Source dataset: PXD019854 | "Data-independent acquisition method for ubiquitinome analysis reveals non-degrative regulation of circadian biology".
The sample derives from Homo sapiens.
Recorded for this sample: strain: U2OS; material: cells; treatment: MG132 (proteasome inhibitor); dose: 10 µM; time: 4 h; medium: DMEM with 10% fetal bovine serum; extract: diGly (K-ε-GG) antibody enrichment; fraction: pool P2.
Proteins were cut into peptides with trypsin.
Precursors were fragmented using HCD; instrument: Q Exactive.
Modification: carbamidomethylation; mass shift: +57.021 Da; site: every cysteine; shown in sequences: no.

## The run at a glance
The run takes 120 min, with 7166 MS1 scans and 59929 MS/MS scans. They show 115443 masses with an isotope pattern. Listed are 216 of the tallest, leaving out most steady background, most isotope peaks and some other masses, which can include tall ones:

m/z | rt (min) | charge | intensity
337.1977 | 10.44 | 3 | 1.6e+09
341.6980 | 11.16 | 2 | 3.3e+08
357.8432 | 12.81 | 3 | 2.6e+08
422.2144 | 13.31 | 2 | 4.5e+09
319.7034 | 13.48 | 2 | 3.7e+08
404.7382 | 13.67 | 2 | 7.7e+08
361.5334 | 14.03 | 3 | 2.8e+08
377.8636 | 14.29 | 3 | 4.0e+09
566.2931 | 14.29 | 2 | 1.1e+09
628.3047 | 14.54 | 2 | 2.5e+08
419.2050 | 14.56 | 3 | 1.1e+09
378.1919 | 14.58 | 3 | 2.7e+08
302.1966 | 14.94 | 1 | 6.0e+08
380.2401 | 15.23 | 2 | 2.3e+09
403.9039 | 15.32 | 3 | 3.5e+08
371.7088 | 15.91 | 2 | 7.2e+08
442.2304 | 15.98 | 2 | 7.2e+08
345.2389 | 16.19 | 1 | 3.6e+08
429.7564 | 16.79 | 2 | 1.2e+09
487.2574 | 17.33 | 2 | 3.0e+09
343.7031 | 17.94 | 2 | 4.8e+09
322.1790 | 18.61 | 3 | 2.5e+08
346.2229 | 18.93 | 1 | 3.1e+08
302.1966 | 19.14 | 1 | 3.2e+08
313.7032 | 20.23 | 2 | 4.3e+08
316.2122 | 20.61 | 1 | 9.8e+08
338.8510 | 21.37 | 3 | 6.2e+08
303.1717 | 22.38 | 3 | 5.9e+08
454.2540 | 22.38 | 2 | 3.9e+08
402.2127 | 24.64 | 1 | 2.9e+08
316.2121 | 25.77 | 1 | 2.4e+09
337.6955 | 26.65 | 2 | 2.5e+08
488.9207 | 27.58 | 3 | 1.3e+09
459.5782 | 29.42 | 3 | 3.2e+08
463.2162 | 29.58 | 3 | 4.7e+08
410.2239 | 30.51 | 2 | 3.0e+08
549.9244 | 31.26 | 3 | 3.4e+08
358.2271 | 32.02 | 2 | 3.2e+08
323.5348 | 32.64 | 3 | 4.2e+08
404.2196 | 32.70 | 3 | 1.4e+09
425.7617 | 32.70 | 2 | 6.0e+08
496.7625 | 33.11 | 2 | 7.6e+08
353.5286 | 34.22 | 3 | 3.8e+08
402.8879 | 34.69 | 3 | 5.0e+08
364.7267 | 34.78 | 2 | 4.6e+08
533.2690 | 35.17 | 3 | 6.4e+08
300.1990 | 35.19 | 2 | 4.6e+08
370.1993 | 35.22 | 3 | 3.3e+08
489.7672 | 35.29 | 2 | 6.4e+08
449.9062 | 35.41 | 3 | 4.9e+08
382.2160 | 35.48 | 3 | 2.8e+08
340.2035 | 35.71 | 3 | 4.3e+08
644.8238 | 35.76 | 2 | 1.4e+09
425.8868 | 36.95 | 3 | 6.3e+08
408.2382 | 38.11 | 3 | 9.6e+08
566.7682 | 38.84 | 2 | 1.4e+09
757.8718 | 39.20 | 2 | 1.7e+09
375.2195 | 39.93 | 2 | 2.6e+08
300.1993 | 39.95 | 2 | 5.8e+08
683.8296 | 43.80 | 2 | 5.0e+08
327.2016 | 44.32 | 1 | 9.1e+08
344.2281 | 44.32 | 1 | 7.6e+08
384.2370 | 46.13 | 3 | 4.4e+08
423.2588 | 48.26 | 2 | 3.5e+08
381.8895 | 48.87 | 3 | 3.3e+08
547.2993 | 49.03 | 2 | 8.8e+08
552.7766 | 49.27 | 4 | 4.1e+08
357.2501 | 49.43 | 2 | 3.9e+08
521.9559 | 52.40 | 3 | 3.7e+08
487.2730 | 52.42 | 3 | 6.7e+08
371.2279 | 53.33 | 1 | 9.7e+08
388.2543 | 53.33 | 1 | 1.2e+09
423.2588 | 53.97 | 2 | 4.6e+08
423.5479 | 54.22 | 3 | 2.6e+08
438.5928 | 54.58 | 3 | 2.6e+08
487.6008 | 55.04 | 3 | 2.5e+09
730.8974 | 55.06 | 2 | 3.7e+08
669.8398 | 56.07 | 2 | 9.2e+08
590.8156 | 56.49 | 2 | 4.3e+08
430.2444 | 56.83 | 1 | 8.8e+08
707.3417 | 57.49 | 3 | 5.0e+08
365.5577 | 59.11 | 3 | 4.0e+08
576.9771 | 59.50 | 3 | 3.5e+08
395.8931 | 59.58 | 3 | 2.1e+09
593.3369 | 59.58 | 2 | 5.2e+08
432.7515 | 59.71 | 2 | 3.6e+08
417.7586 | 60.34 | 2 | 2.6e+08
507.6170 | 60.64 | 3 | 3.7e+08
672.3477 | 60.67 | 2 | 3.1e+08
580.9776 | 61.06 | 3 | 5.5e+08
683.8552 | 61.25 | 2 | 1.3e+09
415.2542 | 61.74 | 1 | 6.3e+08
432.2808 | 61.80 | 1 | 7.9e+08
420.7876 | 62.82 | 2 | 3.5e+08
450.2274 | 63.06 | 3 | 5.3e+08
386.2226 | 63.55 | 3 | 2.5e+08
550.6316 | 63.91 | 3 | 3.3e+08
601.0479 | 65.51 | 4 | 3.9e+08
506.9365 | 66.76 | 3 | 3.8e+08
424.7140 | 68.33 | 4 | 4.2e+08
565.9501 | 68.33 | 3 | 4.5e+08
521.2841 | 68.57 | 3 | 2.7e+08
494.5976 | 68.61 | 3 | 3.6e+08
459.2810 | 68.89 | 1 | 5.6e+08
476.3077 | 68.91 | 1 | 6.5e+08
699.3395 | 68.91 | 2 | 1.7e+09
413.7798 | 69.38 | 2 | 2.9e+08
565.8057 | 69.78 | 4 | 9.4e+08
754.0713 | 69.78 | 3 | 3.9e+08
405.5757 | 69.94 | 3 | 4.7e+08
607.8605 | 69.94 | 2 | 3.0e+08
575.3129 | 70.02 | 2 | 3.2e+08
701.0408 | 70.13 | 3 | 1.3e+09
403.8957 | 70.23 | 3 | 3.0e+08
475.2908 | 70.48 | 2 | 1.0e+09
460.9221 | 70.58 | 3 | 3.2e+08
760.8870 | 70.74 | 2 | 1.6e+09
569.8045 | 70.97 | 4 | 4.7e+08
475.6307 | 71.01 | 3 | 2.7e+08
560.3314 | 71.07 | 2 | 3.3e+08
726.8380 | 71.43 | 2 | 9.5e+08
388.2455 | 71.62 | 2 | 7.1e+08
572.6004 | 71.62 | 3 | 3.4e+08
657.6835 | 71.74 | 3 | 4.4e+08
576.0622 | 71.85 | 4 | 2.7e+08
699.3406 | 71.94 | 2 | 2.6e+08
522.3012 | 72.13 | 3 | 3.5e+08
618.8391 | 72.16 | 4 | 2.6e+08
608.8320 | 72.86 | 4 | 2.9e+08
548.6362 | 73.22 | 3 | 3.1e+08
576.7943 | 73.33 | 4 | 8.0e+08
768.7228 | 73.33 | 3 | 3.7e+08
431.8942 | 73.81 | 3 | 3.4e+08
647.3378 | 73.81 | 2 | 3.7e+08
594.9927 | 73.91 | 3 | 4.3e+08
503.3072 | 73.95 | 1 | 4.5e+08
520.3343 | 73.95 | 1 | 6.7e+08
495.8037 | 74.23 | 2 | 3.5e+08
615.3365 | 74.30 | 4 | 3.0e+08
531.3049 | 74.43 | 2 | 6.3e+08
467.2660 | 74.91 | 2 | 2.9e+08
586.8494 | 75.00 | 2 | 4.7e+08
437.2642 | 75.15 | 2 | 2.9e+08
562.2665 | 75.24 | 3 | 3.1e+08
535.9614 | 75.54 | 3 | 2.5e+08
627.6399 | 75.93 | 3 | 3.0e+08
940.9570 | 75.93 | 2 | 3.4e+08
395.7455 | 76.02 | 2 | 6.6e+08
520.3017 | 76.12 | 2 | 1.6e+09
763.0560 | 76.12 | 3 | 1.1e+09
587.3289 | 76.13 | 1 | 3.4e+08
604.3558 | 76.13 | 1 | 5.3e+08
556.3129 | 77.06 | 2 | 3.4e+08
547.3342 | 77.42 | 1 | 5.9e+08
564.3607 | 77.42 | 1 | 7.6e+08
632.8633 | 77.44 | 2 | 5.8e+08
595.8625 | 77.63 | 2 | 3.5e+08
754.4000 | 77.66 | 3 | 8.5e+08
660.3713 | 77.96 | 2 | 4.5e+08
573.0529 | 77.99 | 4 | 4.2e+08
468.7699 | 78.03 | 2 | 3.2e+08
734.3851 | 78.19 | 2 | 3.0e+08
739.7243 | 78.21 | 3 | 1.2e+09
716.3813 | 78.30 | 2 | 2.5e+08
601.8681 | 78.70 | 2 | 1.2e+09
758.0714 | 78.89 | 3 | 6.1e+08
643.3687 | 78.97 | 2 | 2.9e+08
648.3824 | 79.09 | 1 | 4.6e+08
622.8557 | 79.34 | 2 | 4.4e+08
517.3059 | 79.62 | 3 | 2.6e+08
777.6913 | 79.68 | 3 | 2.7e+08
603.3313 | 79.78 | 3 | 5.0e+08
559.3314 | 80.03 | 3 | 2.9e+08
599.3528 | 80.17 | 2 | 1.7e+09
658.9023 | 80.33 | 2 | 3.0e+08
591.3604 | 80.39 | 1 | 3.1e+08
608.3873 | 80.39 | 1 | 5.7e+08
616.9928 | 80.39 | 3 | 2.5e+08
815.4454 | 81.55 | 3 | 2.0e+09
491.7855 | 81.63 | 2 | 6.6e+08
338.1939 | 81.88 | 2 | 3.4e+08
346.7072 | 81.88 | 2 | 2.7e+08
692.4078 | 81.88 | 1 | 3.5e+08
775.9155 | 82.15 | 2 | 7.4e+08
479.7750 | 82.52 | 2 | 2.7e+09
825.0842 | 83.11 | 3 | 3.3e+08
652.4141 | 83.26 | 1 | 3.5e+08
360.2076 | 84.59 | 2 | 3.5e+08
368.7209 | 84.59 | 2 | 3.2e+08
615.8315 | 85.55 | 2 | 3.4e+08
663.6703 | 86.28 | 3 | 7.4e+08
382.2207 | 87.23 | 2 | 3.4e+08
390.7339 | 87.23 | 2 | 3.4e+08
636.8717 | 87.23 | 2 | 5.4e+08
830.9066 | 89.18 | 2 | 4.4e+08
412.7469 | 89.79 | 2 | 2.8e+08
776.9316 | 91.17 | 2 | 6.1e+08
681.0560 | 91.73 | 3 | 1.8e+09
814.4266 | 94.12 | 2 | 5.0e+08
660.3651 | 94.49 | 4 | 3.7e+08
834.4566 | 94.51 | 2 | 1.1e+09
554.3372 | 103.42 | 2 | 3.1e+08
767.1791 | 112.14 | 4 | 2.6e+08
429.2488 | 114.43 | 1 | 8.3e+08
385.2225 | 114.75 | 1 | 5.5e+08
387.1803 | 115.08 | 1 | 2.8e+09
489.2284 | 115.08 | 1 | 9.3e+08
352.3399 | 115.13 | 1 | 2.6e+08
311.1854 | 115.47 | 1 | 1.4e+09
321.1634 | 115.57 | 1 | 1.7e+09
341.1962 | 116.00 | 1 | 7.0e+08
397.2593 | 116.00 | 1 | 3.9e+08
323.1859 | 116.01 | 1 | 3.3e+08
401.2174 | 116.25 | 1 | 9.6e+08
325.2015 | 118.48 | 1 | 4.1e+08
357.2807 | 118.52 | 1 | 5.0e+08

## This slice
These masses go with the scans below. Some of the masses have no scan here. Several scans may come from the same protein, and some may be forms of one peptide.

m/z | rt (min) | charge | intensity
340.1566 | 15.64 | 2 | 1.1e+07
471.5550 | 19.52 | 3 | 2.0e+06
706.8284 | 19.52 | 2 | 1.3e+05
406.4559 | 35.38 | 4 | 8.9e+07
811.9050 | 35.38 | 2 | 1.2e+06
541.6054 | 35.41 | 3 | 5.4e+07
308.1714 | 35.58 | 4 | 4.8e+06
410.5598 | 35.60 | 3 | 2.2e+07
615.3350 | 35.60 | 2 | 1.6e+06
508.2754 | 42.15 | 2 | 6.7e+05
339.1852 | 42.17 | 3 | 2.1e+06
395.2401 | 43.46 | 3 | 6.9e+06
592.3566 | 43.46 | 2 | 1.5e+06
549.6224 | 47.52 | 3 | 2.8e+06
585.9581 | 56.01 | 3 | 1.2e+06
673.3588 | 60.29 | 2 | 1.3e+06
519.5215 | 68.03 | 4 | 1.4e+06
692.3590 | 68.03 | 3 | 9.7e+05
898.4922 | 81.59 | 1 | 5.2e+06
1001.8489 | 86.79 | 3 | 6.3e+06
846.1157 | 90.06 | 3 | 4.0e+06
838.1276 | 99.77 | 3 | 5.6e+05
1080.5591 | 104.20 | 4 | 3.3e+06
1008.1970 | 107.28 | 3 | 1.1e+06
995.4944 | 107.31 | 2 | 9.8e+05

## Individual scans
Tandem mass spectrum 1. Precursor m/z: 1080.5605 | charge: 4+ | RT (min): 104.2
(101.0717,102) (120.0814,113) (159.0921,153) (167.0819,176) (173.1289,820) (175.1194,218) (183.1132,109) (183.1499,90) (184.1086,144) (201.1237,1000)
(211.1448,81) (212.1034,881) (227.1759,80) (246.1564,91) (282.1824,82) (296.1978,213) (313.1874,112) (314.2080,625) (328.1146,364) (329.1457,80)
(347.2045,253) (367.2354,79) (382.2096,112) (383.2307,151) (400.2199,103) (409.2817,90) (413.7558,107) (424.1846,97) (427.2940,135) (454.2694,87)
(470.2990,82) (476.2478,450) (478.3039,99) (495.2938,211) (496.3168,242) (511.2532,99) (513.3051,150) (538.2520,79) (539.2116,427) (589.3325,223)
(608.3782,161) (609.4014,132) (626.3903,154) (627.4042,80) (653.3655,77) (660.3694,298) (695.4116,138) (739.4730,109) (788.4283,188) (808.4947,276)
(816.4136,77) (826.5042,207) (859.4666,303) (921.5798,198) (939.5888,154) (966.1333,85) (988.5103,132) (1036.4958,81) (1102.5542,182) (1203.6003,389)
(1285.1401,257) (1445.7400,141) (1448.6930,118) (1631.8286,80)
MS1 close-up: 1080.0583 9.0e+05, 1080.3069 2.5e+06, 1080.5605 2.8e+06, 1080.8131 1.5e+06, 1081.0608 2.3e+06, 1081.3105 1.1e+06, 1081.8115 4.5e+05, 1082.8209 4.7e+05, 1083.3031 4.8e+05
Rank 1: TVLLSIQALLSAPNPDDPLANDVAEQWK(gg)TNEAQAIETAR picked at isotope +2 - 95%
Protein: Ubiquitin-conjugating enzyme E2 N (UBE2N, P61088)
Peak assignments:
m/z 201.1237: b2
m/z 212.1034: int PN
m/z 173.1289: a2
m/z 314.2080: b3
m/z 476.2478: y4
m/z 539.2116: int PNPDD
m/z 1203.6003: y11
m/z 328.1146: int PDD
m/z 859.4666: y8
m/z 660.3694: y6
m/z 808.4947: b8-H2O
m/z 1285.1401: y22++
m/z 347.2045: y3
m/z 496.3168: b5-H2O
m/z 589.3325: y5
m/z 175.1194: y1
m/z 296.1978: b3-H2O
m/z 826.5042: b8
m/z 921.5798: b9-H2O
m/z 788.4283: y7
m/z 1102.5542: y10
m/z 939.5888: b9
m/z 159.0921: imm W
m/z 184.1086: int PN-CO
m/z 1445.7400: y12
m/z 427.2940: b4
m/z 988.5103: y9
m/z 609.4014: b6-H2O
m/z 1448.6930: y25++
m/z 313.1874: int IQA
m/z 183.1132: b2-H2O
m/z 400.2199: int SIQA
m/z 101.0717: imm Q
m/z 511.2532: int PLAND
m/z 424.1846: int PNPD
m/z 246.1564: y2
m/z 183.1499: int PL-CO
m/z 409.2817: b4-H2O
m/z 966.1333: y25+++
m/z 282.1824: int PLA
m/z 1036.4958: y27+++
m/z 211.1448: int PL
m/z 627.4042: b6
m/z 1631.8286: y13
m/z 227.1759: int LL
m/z 329.1457: int NDV
m/z 538.2520: int PDDPL
m/z 816.4136: y13++

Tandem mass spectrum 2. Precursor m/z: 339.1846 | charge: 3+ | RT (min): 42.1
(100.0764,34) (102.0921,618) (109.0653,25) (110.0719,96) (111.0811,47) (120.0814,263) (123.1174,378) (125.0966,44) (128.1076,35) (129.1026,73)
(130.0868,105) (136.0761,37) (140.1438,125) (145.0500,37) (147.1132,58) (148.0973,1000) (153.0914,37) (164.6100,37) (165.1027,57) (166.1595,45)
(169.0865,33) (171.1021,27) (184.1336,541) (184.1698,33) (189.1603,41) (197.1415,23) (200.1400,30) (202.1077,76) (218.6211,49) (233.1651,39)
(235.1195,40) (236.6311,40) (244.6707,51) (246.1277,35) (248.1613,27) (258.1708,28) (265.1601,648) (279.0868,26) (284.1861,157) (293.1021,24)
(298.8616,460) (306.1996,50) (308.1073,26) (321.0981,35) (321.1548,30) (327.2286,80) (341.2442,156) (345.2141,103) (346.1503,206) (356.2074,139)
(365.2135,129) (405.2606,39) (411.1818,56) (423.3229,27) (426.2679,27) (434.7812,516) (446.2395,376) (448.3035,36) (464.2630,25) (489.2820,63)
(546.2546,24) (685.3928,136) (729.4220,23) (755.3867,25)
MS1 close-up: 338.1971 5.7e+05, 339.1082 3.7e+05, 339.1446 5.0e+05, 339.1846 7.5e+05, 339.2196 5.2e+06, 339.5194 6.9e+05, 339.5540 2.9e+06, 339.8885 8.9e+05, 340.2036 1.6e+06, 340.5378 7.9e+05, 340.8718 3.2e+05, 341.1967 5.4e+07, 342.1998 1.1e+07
Rank 1: LFCLHPTK - 90%
Protein: Ubiquitin carboxyl-terminal hydrolase 47 (USP47, Q96K76)
Peak assignments:
m/z 120.0814: imm F
m/z 130.0868: y1-NH3
m/z 345.2141: y3
m/z 110.0719: imm H
m/z 129.1026: y1-H2O
m/z 147.1132: y1
m/z 233.1651: a2
m/z 248.1613: y2
m/z 464.2630: y4-H2O
m/z 755.3867: y6

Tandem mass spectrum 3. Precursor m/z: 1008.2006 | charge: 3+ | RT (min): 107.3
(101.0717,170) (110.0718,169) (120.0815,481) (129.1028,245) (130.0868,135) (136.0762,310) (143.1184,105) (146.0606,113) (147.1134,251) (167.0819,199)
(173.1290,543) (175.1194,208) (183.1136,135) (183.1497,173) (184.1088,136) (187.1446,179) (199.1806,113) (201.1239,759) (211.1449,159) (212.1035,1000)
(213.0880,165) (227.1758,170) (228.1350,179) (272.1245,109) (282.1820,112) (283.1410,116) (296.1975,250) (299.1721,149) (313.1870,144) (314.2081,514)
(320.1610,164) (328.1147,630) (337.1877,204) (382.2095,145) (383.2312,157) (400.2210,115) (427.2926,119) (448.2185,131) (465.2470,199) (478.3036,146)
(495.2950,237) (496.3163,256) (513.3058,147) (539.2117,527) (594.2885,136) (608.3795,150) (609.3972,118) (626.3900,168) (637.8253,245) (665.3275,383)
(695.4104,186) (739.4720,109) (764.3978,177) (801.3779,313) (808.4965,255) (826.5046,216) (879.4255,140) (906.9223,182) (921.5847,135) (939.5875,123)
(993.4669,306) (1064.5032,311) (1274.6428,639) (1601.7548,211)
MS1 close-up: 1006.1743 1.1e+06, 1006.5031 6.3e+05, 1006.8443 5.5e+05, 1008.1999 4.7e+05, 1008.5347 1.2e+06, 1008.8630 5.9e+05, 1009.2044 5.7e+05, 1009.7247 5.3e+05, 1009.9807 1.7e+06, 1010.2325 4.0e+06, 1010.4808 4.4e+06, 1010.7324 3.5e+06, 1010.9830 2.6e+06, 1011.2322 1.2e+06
Rank 1: TVLLSIQALLSAPNPDDPLANDVAEQW(kyn)K - 90%
Protein: Ubiquitin-conjugating enzyme E2 N (UBE2N, P61088)
Peak assignments:
m/z 212.1035: int PN
m/z 201.1239: b2
m/z 1274.6428: y11
m/z 328.1147: int PDD
m/z 173.1290: a2
m/z 539.2117: int PNPDD
m/z 314.2081: b3
m/z 665.3275: y5
m/z 801.3779: y14++
m/z 1064.5032: y9
m/z 993.4669: y8
m/z 496.3163: b5-H2O
m/z 808.4965: b8-H2O
m/z 147.1134: y1
m/z 296.1975: b3-H2O
m/z 637.8253: y11++
m/z 129.1028: y1-H2O
m/z 826.5046: b8
m/z 1601.7548: y14
m/z 337.1877: y2
m/z 465.2470: y3
m/z 906.9223: y16++
m/z 764.3978: y6
m/z 183.1497: int PL-CO
m/z 101.0717: imm Q
m/z 227.1758: int LL
m/z 213.0880: int PD
m/z 320.1610: y2-NH3
m/z 211.1449: int PL
m/z 299.1721: int LAN
m/z 313.1870: int IQA
m/z 879.4255: y7
m/z 184.1088: int PN-CO
m/z 594.2885: y4
m/z 183.1136: b2-H2O
m/z 921.5847: b9-H2O
m/z 130.0868: y1-NH3
m/z 448.2185: y3-NH3
m/z 939.5875: b9
m/z 427.2926: b4
m/z 609.3972: b6-H2O
m/z 283.1410: int APN
m/z 400.2210: int SIQA
m/z 199.1806: int LL-CO
m/z 282.1820: int PLA

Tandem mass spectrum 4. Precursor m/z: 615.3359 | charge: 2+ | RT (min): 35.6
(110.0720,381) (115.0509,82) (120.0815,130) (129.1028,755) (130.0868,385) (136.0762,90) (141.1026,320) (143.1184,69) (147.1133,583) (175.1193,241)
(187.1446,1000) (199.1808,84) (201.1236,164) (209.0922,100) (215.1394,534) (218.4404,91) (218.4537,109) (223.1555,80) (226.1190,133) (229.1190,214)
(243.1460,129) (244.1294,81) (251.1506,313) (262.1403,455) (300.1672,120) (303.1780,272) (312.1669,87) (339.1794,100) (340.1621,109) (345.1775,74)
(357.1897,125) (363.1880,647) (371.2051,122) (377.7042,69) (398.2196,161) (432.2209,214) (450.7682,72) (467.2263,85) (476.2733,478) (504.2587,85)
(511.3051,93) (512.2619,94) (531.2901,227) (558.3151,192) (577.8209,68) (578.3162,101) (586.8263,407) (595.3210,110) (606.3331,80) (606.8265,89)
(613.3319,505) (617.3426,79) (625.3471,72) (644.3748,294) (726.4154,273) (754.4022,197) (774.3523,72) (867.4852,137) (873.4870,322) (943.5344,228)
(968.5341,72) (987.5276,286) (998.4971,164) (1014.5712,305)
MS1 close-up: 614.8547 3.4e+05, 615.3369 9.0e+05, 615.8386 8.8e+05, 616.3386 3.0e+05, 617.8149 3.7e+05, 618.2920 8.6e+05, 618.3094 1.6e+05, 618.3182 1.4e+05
Rank 1: K(gg)NFLHLTDK - 99%
Protein: Ubiquitin carboxyl-terminal hydrolase 47 (USP47, Q96K76)
Peak assignments:
m/z 187.1446: int LT-CO
m/z 129.1028: y1-H2O
m/z 363.1880: y3
m/z 147.1133: y1
m/z 215.1394: int LT
m/z 613.3319: y5
m/z 476.2733: y4
m/z 262.1403: y2
m/z 130.0868: y1-NH3
m/z 110.0720: imm H
m/z 873.4870: y7
m/z 251.1506: int LH
m/z 987.5276: y8
m/z 726.4154: y6
m/z 754.4022: b5
m/z 398.2196: int FLH
m/z 867.4852: b6
m/z 120.0815: imm F
m/z 357.1897: b2
m/z 300.1672: b4-H2O++
m/z 595.3210: y5-H2O
m/z 340.1621: b2-NH3
m/z 339.1794: b2-H2O
m/z 512.2619: int NFLH
m/z 511.3051: int FLHL
m/z 606.8265: precursor-NH3++
m/z 467.2263: int HLTD
m/z 504.2587: b3
m/z 244.1294: y2-H2O
m/z 606.3331: precursor-H2O++
m/z 223.1555: int LH-CO
m/z 617.3426: b4
m/z 345.1775: y3-H2O
m/z 968.5341: b7
m/z 377.7042: b5++

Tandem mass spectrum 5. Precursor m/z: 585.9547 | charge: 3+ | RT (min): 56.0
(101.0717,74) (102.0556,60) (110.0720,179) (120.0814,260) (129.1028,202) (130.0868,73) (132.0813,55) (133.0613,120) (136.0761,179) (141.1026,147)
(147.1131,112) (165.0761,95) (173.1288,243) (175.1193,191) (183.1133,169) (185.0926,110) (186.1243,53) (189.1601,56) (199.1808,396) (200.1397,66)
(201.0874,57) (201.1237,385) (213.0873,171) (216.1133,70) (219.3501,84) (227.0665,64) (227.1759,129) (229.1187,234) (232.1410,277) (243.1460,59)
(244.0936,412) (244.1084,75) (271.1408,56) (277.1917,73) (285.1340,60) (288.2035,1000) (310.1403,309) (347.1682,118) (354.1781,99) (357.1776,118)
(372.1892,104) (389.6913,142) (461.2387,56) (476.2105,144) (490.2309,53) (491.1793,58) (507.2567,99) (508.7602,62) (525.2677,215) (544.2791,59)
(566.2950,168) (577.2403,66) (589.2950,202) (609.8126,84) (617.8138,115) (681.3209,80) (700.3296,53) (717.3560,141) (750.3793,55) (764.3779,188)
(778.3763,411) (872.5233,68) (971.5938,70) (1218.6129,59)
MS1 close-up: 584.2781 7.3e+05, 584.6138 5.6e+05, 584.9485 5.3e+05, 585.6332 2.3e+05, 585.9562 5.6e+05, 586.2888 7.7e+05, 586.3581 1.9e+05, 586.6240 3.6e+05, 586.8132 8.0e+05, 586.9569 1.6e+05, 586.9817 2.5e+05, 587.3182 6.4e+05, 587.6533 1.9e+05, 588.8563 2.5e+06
Rank 1: IDPPDPTK(gg)PDYDIR - 99%
Protein: Dual specificity mitogen-activated protein kinase kinase 7 (MAP2K7, O14733)
Peak assignments:
m/z 288.2035: y2
m/z 778.3763: y6
m/z 201.1237: a2
m/z 310.1403: int DPP
m/z 229.1187: b2
m/z 175.1193: y1
m/z 764.3779: y12++
m/z 136.0761: imm Y
m/z 566.2950: y4
m/z 389.6913: y6++
m/z 609.8126: y9++
m/z 681.3209: y5
m/z 1218.6129: y9
m/z 491.1793: int PDYD
m/z 750.3793: int PPDPTK(gg)

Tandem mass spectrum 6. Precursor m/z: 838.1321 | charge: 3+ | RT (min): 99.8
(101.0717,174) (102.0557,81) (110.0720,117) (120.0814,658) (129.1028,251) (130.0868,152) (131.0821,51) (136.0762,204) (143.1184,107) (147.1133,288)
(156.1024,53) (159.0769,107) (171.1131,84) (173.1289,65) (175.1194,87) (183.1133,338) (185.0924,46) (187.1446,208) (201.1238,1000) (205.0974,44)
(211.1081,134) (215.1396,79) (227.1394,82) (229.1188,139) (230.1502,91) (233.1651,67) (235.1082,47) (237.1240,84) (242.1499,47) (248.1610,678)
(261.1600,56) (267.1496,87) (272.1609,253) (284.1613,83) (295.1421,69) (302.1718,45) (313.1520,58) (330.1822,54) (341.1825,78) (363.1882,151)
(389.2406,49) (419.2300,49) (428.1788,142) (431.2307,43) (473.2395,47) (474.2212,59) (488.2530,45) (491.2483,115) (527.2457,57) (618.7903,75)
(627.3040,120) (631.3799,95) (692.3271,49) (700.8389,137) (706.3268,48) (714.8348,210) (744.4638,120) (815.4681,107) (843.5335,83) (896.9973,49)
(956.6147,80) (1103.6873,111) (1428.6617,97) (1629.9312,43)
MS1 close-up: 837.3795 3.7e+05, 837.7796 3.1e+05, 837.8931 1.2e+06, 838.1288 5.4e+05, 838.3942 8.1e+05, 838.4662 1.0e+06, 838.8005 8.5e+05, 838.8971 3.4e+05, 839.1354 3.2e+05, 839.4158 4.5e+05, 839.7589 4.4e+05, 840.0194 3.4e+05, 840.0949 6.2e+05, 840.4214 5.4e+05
Rank 1: SAIFSITYPSQDVFLVIK(gg)LEK - 99%
Protein: Dedicator of cytokinesis protein 7 (DOCK7, Q96N67)
Peak assignments:
m/z 120.0814: imm F
m/z 147.1133: y1
m/z 272.1609: b3
m/z 129.1028: y1-H2O
m/z 136.0762: imm Y
m/z 101.0717: imm Q
m/z 130.0868: y1-NH3
m/z 428.1788: int PSQD
m/z 744.4638: y5
m/z 1103.6873: y8
m/z 159.0769: b2
m/z 815.4681: y13++
m/z 631.3799: y4
m/z 284.1613: int SIT-H2O
m/z 843.5335: y6
m/z 102.0557: imm E
m/z 956.6147: y7
m/z 295.1421: int PSQ-H2O
m/z 313.1520: int PSQ
m/z 527.2457: int PSQDV
m/z 131.0821: a2
m/z 896.9973: y14++
m/z 389.2406: y3
m/z 419.2300: b4
m/z 302.1718: int SIT
m/z 488.2530: b5-H2O
m/z 1629.9312: y13

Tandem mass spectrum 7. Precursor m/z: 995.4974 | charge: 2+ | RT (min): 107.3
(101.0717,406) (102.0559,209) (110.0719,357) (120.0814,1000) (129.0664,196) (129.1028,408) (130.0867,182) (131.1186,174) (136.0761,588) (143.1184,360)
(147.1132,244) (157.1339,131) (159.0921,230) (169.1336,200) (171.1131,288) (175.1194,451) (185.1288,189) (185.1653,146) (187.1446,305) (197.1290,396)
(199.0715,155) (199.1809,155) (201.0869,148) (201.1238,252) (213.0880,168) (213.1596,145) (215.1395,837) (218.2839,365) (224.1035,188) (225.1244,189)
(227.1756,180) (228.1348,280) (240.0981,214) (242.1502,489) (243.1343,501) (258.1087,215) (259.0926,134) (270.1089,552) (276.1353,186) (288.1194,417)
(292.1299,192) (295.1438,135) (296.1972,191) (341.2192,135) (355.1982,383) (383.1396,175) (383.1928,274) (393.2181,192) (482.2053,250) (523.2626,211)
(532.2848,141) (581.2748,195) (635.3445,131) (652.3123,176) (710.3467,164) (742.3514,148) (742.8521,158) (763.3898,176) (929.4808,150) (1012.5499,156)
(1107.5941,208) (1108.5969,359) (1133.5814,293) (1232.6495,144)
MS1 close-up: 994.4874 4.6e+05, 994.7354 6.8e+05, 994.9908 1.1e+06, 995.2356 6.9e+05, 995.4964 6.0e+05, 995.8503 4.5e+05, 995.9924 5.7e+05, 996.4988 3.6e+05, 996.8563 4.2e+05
Rank 1: ESALQQAWFFFELM(ox)VK - 70%
Protein: Dedicator of cytokinesis protein 7 (DOCK7, Q96N67), if the peptide is right
Peak assignments:
m/z 120.0814: imm F
m/z 270.1089: b3-H2O
m/z 288.1194: b3
m/z 129.1028: y1-H2O
m/z 101.0717: imm Q
m/z 383.1928: b4-H2O
m/z 147.1132: y1
m/z 159.0921: imm W
m/z 102.0559: a1
m/z 393.2181: y3
m/z 130.0867: y1-NH3
m/z 710.3467: b7-H2O
m/z 1012.5499: y8-CH4SO
m/z 199.0715: b2-H2O
m/z 929.4808: y7
m/z 635.3445: y5

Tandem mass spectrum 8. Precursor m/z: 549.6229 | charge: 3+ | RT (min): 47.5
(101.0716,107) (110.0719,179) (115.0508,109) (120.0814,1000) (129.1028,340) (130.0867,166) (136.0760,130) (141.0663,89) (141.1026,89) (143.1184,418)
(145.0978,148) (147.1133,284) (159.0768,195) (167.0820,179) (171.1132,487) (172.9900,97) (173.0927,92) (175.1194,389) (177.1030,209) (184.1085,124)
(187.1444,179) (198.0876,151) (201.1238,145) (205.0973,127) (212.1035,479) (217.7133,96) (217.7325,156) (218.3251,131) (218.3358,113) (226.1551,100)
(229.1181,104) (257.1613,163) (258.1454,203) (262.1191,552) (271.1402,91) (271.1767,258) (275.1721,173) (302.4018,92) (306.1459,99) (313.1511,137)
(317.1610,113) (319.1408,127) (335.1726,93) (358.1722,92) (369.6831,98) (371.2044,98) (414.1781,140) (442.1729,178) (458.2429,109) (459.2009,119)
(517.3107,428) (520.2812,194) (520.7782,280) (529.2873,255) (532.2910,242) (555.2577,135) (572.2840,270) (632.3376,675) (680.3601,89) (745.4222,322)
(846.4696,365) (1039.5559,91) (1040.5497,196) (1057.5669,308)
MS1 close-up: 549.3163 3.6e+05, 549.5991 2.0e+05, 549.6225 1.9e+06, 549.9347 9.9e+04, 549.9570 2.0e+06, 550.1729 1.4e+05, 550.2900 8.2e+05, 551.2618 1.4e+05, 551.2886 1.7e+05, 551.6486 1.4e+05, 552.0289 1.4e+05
Rank 1: LGTGFNPNTLDK(gg)QK - 99%
Protein: Dedicator of cytokinesis protein 7 (DOCK7, Q96N67)
Peak assignments:
m/z 120.0814: imm F
m/z 632.3376: y4
m/z 262.1191: int FN
m/z 171.1132: b2
m/z 212.1035: int NP
m/z 517.3107: y3
m/z 143.1184: a2
m/z 846.4696: y6
m/z 129.1028: y1-H2O
m/z 745.4222: y5
m/z 1057.5669: y8
m/z 147.1133: y1
m/z 520.7782: y8-NH3++
m/z 572.2840: b6-H2O
m/z 529.2873: y8++
m/z 177.1030: int GF-CO
m/z 258.1454: y2-NH3
m/z 159.0768: int GT
m/z 520.2812: y8-H2O++
m/z 275.1721: y2
m/z 130.0867: y1-NH3
m/z 257.1613: y2-H2O
m/z 201.1238: int LD-CO
m/z 313.1511: int PNT
m/z 205.0973: int GF
m/z 319.1408: int GFN
m/z 184.1085: int NP-CO
m/z 458.2429: b5-H2O
m/z 101.0716: imm Q
m/z 229.1181: int LD
m/z 306.1459: int TGF
m/z 371.2044: int K(gg)Q
m/z 358.1722: int DK(gg)
m/z 1039.5559: y8-H2O
m/z 141.0663: int GT-H2O

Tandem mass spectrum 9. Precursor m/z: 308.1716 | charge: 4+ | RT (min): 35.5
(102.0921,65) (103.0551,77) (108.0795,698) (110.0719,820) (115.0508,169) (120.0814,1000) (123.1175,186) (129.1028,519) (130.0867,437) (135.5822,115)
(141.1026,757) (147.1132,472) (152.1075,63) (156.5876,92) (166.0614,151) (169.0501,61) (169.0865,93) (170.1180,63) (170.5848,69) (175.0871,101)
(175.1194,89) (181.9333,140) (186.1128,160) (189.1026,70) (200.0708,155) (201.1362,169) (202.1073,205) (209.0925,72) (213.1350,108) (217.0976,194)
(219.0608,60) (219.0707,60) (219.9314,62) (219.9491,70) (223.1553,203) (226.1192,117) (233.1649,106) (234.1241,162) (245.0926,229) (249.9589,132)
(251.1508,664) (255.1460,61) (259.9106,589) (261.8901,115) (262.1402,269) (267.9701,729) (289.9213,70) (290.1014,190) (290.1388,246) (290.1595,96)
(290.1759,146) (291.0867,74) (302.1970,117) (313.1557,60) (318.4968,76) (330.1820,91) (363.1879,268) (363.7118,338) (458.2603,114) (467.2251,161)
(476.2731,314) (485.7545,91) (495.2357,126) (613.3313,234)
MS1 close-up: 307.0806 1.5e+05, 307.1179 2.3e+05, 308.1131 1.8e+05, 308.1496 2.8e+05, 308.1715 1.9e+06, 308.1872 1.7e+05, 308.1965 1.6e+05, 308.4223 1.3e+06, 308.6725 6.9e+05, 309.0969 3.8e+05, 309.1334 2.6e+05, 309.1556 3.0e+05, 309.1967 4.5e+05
The same neutral mass as scan 4, at another charge and at about the same time. Shared peaks include that scan's y1, y2, y3, y4 and y5.
Rank 1: K(gg)NFLHLTDK - 99%
Protein: Ubiquitin carboxyl-terminal hydrolase 47 (USP47, Q96K76)
Peak assignments:
m/z 120.0814: imm F
m/z 110.0719: imm H
m/z 129.1028: y1-H2O
m/z 147.1132: y1
m/z 130.0867: y1-NH3
m/z 363.7118: y6++
m/z 476.2731: y4
m/z 262.1402: y2
m/z 363.1879: y3
m/z 613.3313: y5
m/z 467.2251: int HLTD
m/z 458.2603: y4-H2O
m/z 485.7545: y8-NH3++
m/z 170.5848: b2-NH3++

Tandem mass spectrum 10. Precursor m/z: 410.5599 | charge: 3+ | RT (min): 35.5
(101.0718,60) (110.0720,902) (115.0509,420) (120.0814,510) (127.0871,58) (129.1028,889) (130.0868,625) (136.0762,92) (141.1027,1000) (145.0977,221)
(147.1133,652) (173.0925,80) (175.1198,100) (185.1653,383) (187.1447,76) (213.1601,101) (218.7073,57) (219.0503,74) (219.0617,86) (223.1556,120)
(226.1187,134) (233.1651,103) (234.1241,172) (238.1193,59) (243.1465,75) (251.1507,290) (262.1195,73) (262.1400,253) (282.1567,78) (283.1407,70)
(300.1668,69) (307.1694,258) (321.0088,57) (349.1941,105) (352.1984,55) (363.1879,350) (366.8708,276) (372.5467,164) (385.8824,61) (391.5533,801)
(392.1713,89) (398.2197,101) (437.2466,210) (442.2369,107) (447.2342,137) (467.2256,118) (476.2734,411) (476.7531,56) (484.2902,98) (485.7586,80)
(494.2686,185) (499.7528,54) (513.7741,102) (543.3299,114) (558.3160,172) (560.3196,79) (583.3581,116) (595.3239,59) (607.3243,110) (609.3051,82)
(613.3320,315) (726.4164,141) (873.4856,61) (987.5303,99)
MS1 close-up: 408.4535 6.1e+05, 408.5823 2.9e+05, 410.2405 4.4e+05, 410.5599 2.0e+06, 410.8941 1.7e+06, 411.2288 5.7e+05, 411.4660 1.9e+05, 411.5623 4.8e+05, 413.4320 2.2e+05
The same neutral mass as scan 9, at another charge and at about the same time. Recurring here: scan 9's y1, y2, y3, y4 and y5.
Rank 1: K(gg)NFLHLTDK - 99%
Protein: Ubiquitin carboxyl-terminal hydrolase 47 (USP47, Q96K76)
Peak assignments:
m/z 110.0720: imm H
m/z 129.1028: y1-H2O
m/z 147.1133: y1
m/z 130.0868: y1-NH3
m/z 120.0814: imm F
m/z 476.2734: y4
m/z 363.1879: y3
m/z 613.3320: y5
m/z 251.1507: int LH
m/z 307.1694: y5++
m/z 262.1400: y2
m/z 437.2466: y7++
m/z 494.2686: y8++
m/z 234.1241: int NF-CO
m/z 726.4164: y6
m/z 223.1556: int LH-CO
m/z 467.2256: int HLTD
m/z 398.2197: int FLH
m/z 987.5303: y8
m/z 485.7586: y8-NH3++
m/z 173.0925: y3-H2O++
m/z 262.1195: int NF
m/z 300.1668: b4-H2O++
m/z 873.4856: y7
m/z 595.3239: y5-H2O
m/z 352.1984: int HLT

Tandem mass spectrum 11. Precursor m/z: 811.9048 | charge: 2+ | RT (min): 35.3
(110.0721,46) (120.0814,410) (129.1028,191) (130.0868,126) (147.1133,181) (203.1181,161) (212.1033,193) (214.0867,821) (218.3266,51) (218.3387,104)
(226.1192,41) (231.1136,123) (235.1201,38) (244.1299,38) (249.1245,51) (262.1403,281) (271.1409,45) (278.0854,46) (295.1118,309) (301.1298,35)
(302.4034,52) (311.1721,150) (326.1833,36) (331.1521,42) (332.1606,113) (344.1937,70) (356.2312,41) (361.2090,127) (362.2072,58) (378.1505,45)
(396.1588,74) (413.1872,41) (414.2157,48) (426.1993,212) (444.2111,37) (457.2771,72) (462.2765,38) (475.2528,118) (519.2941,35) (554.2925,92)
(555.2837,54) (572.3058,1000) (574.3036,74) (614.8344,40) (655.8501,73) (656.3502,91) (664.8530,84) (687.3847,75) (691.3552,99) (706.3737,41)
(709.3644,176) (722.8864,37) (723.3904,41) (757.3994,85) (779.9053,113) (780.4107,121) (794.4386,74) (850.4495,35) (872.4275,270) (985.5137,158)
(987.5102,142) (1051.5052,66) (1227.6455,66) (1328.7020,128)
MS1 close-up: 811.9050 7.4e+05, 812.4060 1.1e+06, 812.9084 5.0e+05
Rank 1: FM(ox)TK(gg)IYHPNVDK - 99%
Protein: Ubiquitin-conjugating enzyme E2 N (UBE2N, P61088) (or a close relative)
Peak assignments:
m/z 572.3058: y5
m/z 120.0814: imm F
m/z 295.1118: b2
m/z 262.1403: y2
m/z 872.4275: y7
m/z 426.1993: int PNVD
m/z 212.1033: int PN
m/z 129.1028: y1-H2O
m/z 147.1133: y1
m/z 709.3644: y6
m/z 985.5137: y8
m/z 311.1721: int PNV
m/z 987.5102: b7-CH4SO
m/z 1328.7020: y10
m/z 361.2090: y3
m/z 130.0868: y1-NH3
m/z 231.1136: b2-CH4SO
m/z 780.4107: precursor-CH4SO++ isotope
m/z 475.2528: y4
m/z 779.9053: precursor-CH4SO++
m/z 332.1606: b3-CH4SO
m/z 691.3552: y6-H2O
m/z 554.2925: y5-H2O
m/z 656.3502: int K(gg)IYH
m/z 664.8530: y10++
m/z 687.3847: b5-CH4SO
m/z 574.3036: b4-CH4SO
m/z 396.1588: b3
m/z 655.8501: y10-H2O++
m/z 457.2771: int TK(gg)I
m/z 344.1937: int TK(gg)
m/z 1051.5052: b7
m/z 1227.6455: y9
m/z 555.2837: y5-NH3
m/z 414.2157: int IYH
m/z 110.0721: imm H
m/z 378.1505: b3-H2O
m/z 356.2312: int K(gg)I
m/z 235.1201: int HP
m/z 244.1299: y2-H2O
m/z 326.1833: int TK(gg)-H2O
m/z 301.1298: int YH
m/z 850.4495: b6-CH4SO
m/z 519.2941: int K(gg)IY

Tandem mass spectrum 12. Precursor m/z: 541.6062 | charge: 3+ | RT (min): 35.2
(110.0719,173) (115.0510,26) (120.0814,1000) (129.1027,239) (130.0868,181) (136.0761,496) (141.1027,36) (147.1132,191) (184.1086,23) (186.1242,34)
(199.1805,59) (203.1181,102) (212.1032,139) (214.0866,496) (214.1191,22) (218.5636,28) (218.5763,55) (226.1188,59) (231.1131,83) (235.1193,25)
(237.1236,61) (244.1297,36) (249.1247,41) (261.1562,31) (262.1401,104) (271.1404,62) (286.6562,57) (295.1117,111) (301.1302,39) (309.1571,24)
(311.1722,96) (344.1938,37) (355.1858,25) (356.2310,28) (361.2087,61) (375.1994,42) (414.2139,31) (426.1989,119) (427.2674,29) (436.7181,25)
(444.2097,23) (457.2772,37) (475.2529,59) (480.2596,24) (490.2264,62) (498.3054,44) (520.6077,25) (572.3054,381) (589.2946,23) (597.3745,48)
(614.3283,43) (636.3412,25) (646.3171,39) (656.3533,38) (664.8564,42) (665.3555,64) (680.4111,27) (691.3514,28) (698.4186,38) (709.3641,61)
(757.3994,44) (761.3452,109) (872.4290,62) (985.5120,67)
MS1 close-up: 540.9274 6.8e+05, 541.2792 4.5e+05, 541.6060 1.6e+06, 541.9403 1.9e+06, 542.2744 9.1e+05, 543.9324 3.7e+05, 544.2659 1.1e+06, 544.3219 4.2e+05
The same neutral mass as scan 11, in a different charge state and at about the same time. Recurring here: that scan's y2, y3, y4, y5, y6, y7, y8 and y10++.
Rank 1: FM(ox)TK(gg)IYHPNVDK - 99%
Protein: Ubiquitin-conjugating enzyme E2 N (UBE2N, P61088) (or a close relative)
Peak assignments:
m/z 120.0814: imm F
m/z 136.0761: imm Y
m/z 572.3054: y5
m/z 129.1027: y1-H2O
m/z 147.1132: y1
m/z 130.0868: y1-NH3
m/z 110.0719: imm H
m/z 212.1032: int PN
m/z 426.1989: int PNVD
m/z 295.1117: b2
m/z 262.1401: y2
m/z 311.1722: int PNV
m/z 231.1131: b2-CH4SO
m/z 985.5120: y8
m/z 665.3555: y10++ isotope
m/z 872.4290: y7
m/z 361.2087: y3
m/z 709.3641: y6
m/z 475.2529: y4
m/z 286.6562: y5++
m/z 614.3283: y9++
m/z 664.8564: y10++
m/z 301.1302: int YH
m/z 656.3533: int K(gg)IYH
m/z 457.2772: int TK(gg)I
m/z 344.1938: int TK(gg)
m/z 244.1297: y2-H2O
m/z 186.1242: int NV-CO
m/z 414.2139: int IYH
m/z 356.2310: int K(gg)I
m/z 691.3514: y6-H2O
m/z 235.1193: int HP
m/z 436.7181: y7++
m/z 355.1858: y6++
m/z 184.1086: int PN-CO
m/z 214.1191: int NV

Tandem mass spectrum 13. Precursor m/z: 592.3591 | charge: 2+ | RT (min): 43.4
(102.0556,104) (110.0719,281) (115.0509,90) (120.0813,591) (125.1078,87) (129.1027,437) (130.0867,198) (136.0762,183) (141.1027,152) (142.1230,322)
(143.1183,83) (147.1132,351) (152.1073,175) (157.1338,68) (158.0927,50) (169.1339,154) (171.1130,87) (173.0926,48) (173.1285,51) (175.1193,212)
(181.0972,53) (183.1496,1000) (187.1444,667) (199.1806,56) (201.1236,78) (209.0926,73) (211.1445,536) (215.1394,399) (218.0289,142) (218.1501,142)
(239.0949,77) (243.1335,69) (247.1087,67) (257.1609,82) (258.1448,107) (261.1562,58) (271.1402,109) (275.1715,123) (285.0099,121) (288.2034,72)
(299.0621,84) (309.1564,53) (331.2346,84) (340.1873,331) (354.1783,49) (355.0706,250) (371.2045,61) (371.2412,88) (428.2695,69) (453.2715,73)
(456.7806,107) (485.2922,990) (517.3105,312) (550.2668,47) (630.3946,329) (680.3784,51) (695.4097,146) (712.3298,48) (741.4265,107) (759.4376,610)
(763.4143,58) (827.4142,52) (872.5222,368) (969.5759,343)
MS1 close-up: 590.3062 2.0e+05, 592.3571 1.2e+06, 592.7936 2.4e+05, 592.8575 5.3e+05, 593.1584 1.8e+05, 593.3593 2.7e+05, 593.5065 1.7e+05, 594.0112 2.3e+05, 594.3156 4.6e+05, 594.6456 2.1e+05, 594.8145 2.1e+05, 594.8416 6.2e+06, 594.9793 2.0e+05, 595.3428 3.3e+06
Rank 1: LTPLELK(gg)QK - 99%
Protein: Bifunctional 3'-phosphoadenosine 5'-phosphosulfate synthase 2 (PAPSS2, O95340)
Peak assignments:
m/z 485.2922: y7++
m/z 187.1444: a2
m/z 759.4376: y5
m/z 129.1027: y1-H2O
m/z 215.1394: b2
m/z 872.5222: y6
m/z 147.1132: y1
m/z 969.5759: y7
m/z 340.1873: int PLE
m/z 630.3946: y4
m/z 517.3105: y3
m/z 130.0867: y1-NH3
m/z 695.4097: int PLELK(gg)
m/z 275.1715: y2
m/z 258.1448: y2-NH3
m/z 741.4265: y5-H2O
m/z 102.0556: imm E
m/z 257.1609: y2-H2O
m/z 453.2715: int PLEL

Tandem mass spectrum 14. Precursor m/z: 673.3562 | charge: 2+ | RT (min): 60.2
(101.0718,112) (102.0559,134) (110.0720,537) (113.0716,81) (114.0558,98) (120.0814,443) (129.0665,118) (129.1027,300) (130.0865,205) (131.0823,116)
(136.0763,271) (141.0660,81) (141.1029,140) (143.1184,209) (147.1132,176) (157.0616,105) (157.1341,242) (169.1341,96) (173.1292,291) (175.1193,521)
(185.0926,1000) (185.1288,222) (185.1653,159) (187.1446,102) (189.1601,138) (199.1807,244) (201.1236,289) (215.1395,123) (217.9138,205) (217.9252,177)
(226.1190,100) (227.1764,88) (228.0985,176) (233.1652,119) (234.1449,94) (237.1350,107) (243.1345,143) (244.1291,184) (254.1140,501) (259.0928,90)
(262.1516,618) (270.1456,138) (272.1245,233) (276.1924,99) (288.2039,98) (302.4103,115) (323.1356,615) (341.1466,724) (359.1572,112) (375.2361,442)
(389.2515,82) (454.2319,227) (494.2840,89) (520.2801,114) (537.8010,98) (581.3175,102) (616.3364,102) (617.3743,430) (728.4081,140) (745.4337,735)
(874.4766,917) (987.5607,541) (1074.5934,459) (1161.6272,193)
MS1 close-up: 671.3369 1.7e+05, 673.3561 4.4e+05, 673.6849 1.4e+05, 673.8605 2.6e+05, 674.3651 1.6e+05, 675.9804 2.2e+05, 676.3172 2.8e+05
Rank 1: (ac)-AASSLEQK(gg)LSR - 99%
Protein: Dual specificity mitogen-activated protein kinase kinase 7 (MAP2K7, O14733)
Peak assignments:
m/z 185.0926: b2
m/z 874.4766: y6
m/z 745.4337: y5
m/z 341.1466: b4-H2O
m/z 262.1516: y2
m/z 987.5607: y7
m/z 175.1193: y1
m/z 254.1140: b3-H2O
m/z 1074.5934: y8
m/z 375.2361: y3
m/z 617.3743: y4
m/z 173.1292: int SL-CO
m/z 201.1236: int SL
m/z 272.1245: b3
m/z 454.2319: b5-H2O
m/z 1161.6272: y9
m/z 244.1291: a3
m/z 243.1345: int LE
m/z 728.4081: y5-NH3
m/z 102.0559: imm E
m/z 215.1395: int LE-CO
m/z 101.0718: imm Q
m/z 359.1572: b4
m/z 581.3175: y9++
m/z 537.8010: y8++
m/z 114.0558: b1
m/z 494.2840: y7++

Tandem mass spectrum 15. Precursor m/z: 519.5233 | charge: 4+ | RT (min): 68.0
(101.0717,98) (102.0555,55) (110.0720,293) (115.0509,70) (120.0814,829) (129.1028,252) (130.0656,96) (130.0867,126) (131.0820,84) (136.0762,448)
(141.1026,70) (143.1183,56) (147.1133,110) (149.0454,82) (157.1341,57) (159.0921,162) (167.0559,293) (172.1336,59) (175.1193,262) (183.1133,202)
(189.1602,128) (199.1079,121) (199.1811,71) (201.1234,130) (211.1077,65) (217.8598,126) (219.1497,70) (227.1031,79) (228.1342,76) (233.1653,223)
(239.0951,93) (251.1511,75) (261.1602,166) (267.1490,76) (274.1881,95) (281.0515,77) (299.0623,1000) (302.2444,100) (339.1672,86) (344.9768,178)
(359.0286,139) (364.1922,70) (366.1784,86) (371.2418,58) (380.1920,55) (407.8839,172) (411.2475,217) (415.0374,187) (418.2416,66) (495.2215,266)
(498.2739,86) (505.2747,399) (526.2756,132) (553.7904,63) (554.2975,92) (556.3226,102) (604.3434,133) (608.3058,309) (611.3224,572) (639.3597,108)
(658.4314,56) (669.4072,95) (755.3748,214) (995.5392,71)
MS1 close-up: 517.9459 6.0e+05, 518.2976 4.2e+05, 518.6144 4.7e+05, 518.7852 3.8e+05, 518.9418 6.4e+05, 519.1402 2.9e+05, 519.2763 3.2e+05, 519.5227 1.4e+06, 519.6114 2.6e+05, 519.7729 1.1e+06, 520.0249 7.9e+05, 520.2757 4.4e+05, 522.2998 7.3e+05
Rank 1: DIHELFVPENK(gg)LDHVR - 99%
Protein: Bifunctional 3'-phosphoadenosine 5'-phosphosulfate synthase 2 (PAPSS2, O95340)
Peak assignments:
m/z 120.0814: imm F
m/z 611.3224: y9++
m/z 608.3058: b5
m/z 110.0720: imm H
m/z 495.2215: b4
m/z 175.1193: y1
m/z 411.2475: y3
m/z 755.3748: b6
m/z 407.8839: y9+++
m/z 526.2756: y4
m/z 201.1234: a2
m/z 639.3597: y5
m/z 274.1881: y2
m/z 498.2739: y7++
m/z 366.1784: b3
m/z 995.5392: y7
m/z 211.1077: b2-H2O
m/z 553.7904: y8-H2O++
m/z 102.0555: imm E
m/z 380.1920: int IHE

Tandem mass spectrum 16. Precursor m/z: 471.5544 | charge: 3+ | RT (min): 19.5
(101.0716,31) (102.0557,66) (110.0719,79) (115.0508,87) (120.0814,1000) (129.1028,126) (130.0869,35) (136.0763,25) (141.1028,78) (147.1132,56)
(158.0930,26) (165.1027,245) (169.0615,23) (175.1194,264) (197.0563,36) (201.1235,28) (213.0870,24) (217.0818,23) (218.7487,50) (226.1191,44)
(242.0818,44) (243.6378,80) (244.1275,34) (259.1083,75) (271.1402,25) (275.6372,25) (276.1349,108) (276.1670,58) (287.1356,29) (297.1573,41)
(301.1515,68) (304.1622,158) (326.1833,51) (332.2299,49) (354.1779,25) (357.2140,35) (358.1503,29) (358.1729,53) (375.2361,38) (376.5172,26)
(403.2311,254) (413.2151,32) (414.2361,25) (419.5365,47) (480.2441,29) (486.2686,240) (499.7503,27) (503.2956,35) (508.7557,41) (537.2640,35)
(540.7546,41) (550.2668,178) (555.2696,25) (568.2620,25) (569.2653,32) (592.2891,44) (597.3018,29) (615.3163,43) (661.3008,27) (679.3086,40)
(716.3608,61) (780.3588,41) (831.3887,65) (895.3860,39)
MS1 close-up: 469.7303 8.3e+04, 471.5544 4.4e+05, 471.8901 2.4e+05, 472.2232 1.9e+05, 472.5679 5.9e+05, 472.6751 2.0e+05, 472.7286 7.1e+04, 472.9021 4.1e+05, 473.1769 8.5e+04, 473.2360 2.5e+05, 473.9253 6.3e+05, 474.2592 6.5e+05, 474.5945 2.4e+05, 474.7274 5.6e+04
Rank 1: FQK(gg)DTEM(ox)VER - 99%
Protein: Dedicator of cytokinesis protein 7 (DOCK7, Q96N67)
Peak assignments:
m/z 120.0814: imm F
m/z 175.1194: y1
m/z 403.2311: y3
m/z 486.2686: y4-CH4SO
m/z 550.2668: y4
m/z 304.1622: y2
m/z 276.1349: b2
m/z 243.6378: y4-CH4SO++
m/z 259.1083: b2-NH3
m/z 102.0557: imm E
m/z 831.3887: y7-CH4SO
m/z 716.3608: y6-CH4SO
m/z 358.1729: int K(gg)D
m/z 780.3588: y6
m/z 679.3086: y5
m/z 895.3860: y7
m/z 537.2640: y8-CH4SO++
m/z 569.2653: y8++
m/z 101.0716: imm Q
m/z 287.1356: y2-NH3
m/z 661.3008: y5-H2O
m/z 158.0930: y1-NH3
m/z 275.6372: y4++
m/z 217.0818: int DT

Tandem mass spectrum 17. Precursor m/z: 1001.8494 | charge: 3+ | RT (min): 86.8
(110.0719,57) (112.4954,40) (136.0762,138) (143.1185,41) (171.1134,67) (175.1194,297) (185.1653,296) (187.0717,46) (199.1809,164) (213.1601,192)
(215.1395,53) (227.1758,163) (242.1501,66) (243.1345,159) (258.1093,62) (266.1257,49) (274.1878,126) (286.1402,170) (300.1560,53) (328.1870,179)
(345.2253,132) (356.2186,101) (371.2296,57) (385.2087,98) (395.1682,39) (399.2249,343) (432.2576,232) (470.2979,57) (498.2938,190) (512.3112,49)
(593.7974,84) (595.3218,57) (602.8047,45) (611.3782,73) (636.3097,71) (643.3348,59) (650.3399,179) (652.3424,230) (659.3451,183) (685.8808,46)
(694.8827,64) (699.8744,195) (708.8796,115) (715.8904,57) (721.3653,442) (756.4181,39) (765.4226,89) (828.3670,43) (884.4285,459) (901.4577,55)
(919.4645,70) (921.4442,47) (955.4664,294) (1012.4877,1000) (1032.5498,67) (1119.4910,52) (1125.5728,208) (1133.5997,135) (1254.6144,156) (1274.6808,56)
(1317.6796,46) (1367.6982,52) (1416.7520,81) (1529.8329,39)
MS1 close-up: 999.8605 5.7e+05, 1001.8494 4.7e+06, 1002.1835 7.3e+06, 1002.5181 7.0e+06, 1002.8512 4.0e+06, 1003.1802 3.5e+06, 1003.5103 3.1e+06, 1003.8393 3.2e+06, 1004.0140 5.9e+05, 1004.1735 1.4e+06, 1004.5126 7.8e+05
Rank 1: no peptide assigned

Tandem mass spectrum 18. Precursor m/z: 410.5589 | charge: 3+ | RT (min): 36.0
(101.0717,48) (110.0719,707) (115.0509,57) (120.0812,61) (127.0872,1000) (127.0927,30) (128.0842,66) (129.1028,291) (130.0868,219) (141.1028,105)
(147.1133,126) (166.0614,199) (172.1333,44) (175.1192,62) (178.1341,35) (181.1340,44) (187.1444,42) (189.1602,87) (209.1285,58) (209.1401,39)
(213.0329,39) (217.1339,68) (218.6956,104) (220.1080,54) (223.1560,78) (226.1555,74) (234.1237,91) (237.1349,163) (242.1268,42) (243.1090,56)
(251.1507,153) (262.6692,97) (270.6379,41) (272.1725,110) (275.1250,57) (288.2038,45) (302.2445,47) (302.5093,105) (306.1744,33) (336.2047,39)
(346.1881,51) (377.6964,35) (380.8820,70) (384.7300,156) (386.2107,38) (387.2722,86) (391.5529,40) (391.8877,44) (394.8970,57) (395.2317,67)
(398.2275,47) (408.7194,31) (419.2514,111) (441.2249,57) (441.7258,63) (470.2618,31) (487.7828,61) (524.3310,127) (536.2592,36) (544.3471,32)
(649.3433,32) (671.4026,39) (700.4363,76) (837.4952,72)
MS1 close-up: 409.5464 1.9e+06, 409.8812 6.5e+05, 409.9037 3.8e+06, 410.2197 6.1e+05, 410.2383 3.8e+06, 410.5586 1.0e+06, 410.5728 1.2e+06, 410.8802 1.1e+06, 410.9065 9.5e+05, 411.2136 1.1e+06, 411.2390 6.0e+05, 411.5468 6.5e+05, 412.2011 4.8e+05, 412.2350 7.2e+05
Rank 1: K(gg)NFLHLTDK - 40%
Protein: Ubiquitin carboxyl-terminal hydrolase 47 (USP47, Q96K76), if the peptide is right
Peak assignments:
m/z 110.0719: imm H
m/z 129.1028: y1-H2O
m/z 130.0868: y1-NH3
m/z 147.1133: y1
m/z 120.0812: imm F
m/z 377.6964: b5++

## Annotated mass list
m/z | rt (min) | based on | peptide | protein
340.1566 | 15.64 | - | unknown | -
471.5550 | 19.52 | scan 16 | FQK(gg)DTEM(ox)VER | DOCK7
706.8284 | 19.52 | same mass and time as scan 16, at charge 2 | FQK(gg)DTEM(ox)VER | DOCK7
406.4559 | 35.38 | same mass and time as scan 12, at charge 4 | FM(ox)TK(gg)IYHPNVDK | UBE2N (or a close relative)
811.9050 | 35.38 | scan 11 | FM(ox)TK(gg)IYHPNVDK | UBE2N (or a close relative)
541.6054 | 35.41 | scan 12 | FM(ox)TK(gg)IYHPNVDK | UBE2N (or a close relative)
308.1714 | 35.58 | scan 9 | K(gg)NFLHLTDK | USP47
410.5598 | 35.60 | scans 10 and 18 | K(gg)NFLHLTDK | USP47
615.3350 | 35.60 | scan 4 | K(gg)NFLHLTDK | USP47
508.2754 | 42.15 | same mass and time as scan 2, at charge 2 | LFCLHPTK | USP47
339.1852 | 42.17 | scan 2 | LFCLHPTK | USP47
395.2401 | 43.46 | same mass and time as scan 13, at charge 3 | LTPLELK(gg)QK | PAPSS2
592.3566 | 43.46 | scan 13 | LTPLELK(gg)QK | PAPSS2
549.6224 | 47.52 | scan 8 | LGTGFNPNTLDK(gg)QK | DOCK7
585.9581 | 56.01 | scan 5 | IDPPDPTK(gg)PDYDIR | MAP2K7
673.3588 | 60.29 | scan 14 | (ac)-AASSLEQK(gg)LSR | MAP2K7
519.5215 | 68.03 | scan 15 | DIHELFVPENK(gg)LDHVR | PAPSS2
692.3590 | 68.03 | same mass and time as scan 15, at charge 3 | DIHELFVPENK(gg)LDHVR | PAPSS2
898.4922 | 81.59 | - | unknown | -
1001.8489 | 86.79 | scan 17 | unknown | -
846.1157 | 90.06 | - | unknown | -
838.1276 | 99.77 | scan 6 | SAIFSITYPSQDVFLVIK(gg)LEK | DOCK7
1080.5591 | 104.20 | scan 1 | TVLLSIQALLSAPNPDDPLANDVAEQWK(gg)TNEAQAIETAR picked at isotope +2 | UBE2N
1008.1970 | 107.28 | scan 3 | TVLLSIQALLSAPNPDDPLANDVAEQW(kyn)K | UBE2N
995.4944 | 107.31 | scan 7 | ESALQQAWFFFELM(ox)VK (uncertain) | DOCK7, if the peptide is right

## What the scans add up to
- Scans 1, 3, 11 and 12: 3 peptides of Ubiquitin-conjugating enzyme E2 N (UBE2N, P61088). These scans cover residues 71-82 and 103-141 of its 152 residues. 1 of the peptides could also come from a close relative.
- Scans 2, 4, 9 and 10: 2 peptides of Ubiquitin carboxyl-terminal hydrolase 47 (USP47, Q96K76). These scans cover residues 122-130 and 611-618 of its 1375 residues. Scan 18 may belong here too.
- Scans 5 and 14: 2 peptides of Dual specificity mitogen-activated protein kinase kinase 7 (MAP2K7, O14733). These scans cover residues 2-12 and 289-302 of its 419 residues.
- Scans 6, 8 and 16: 3 peptides of Dedicator of cytokinesis protein 7 (DOCK7, Q96N67). These scans cover residues 134-147, 328-348 and 1060-1069 of its 2140 residues. Scan 7 may belong here too.
- Scans 13 and 15: 2 peptides of Bifunctional 3'-phosphoadenosine 5'-phosphosulfate synthase 2 (PAPSS2, O95340). These scans cover residues 223-238 and 388-396 of its 614 residues.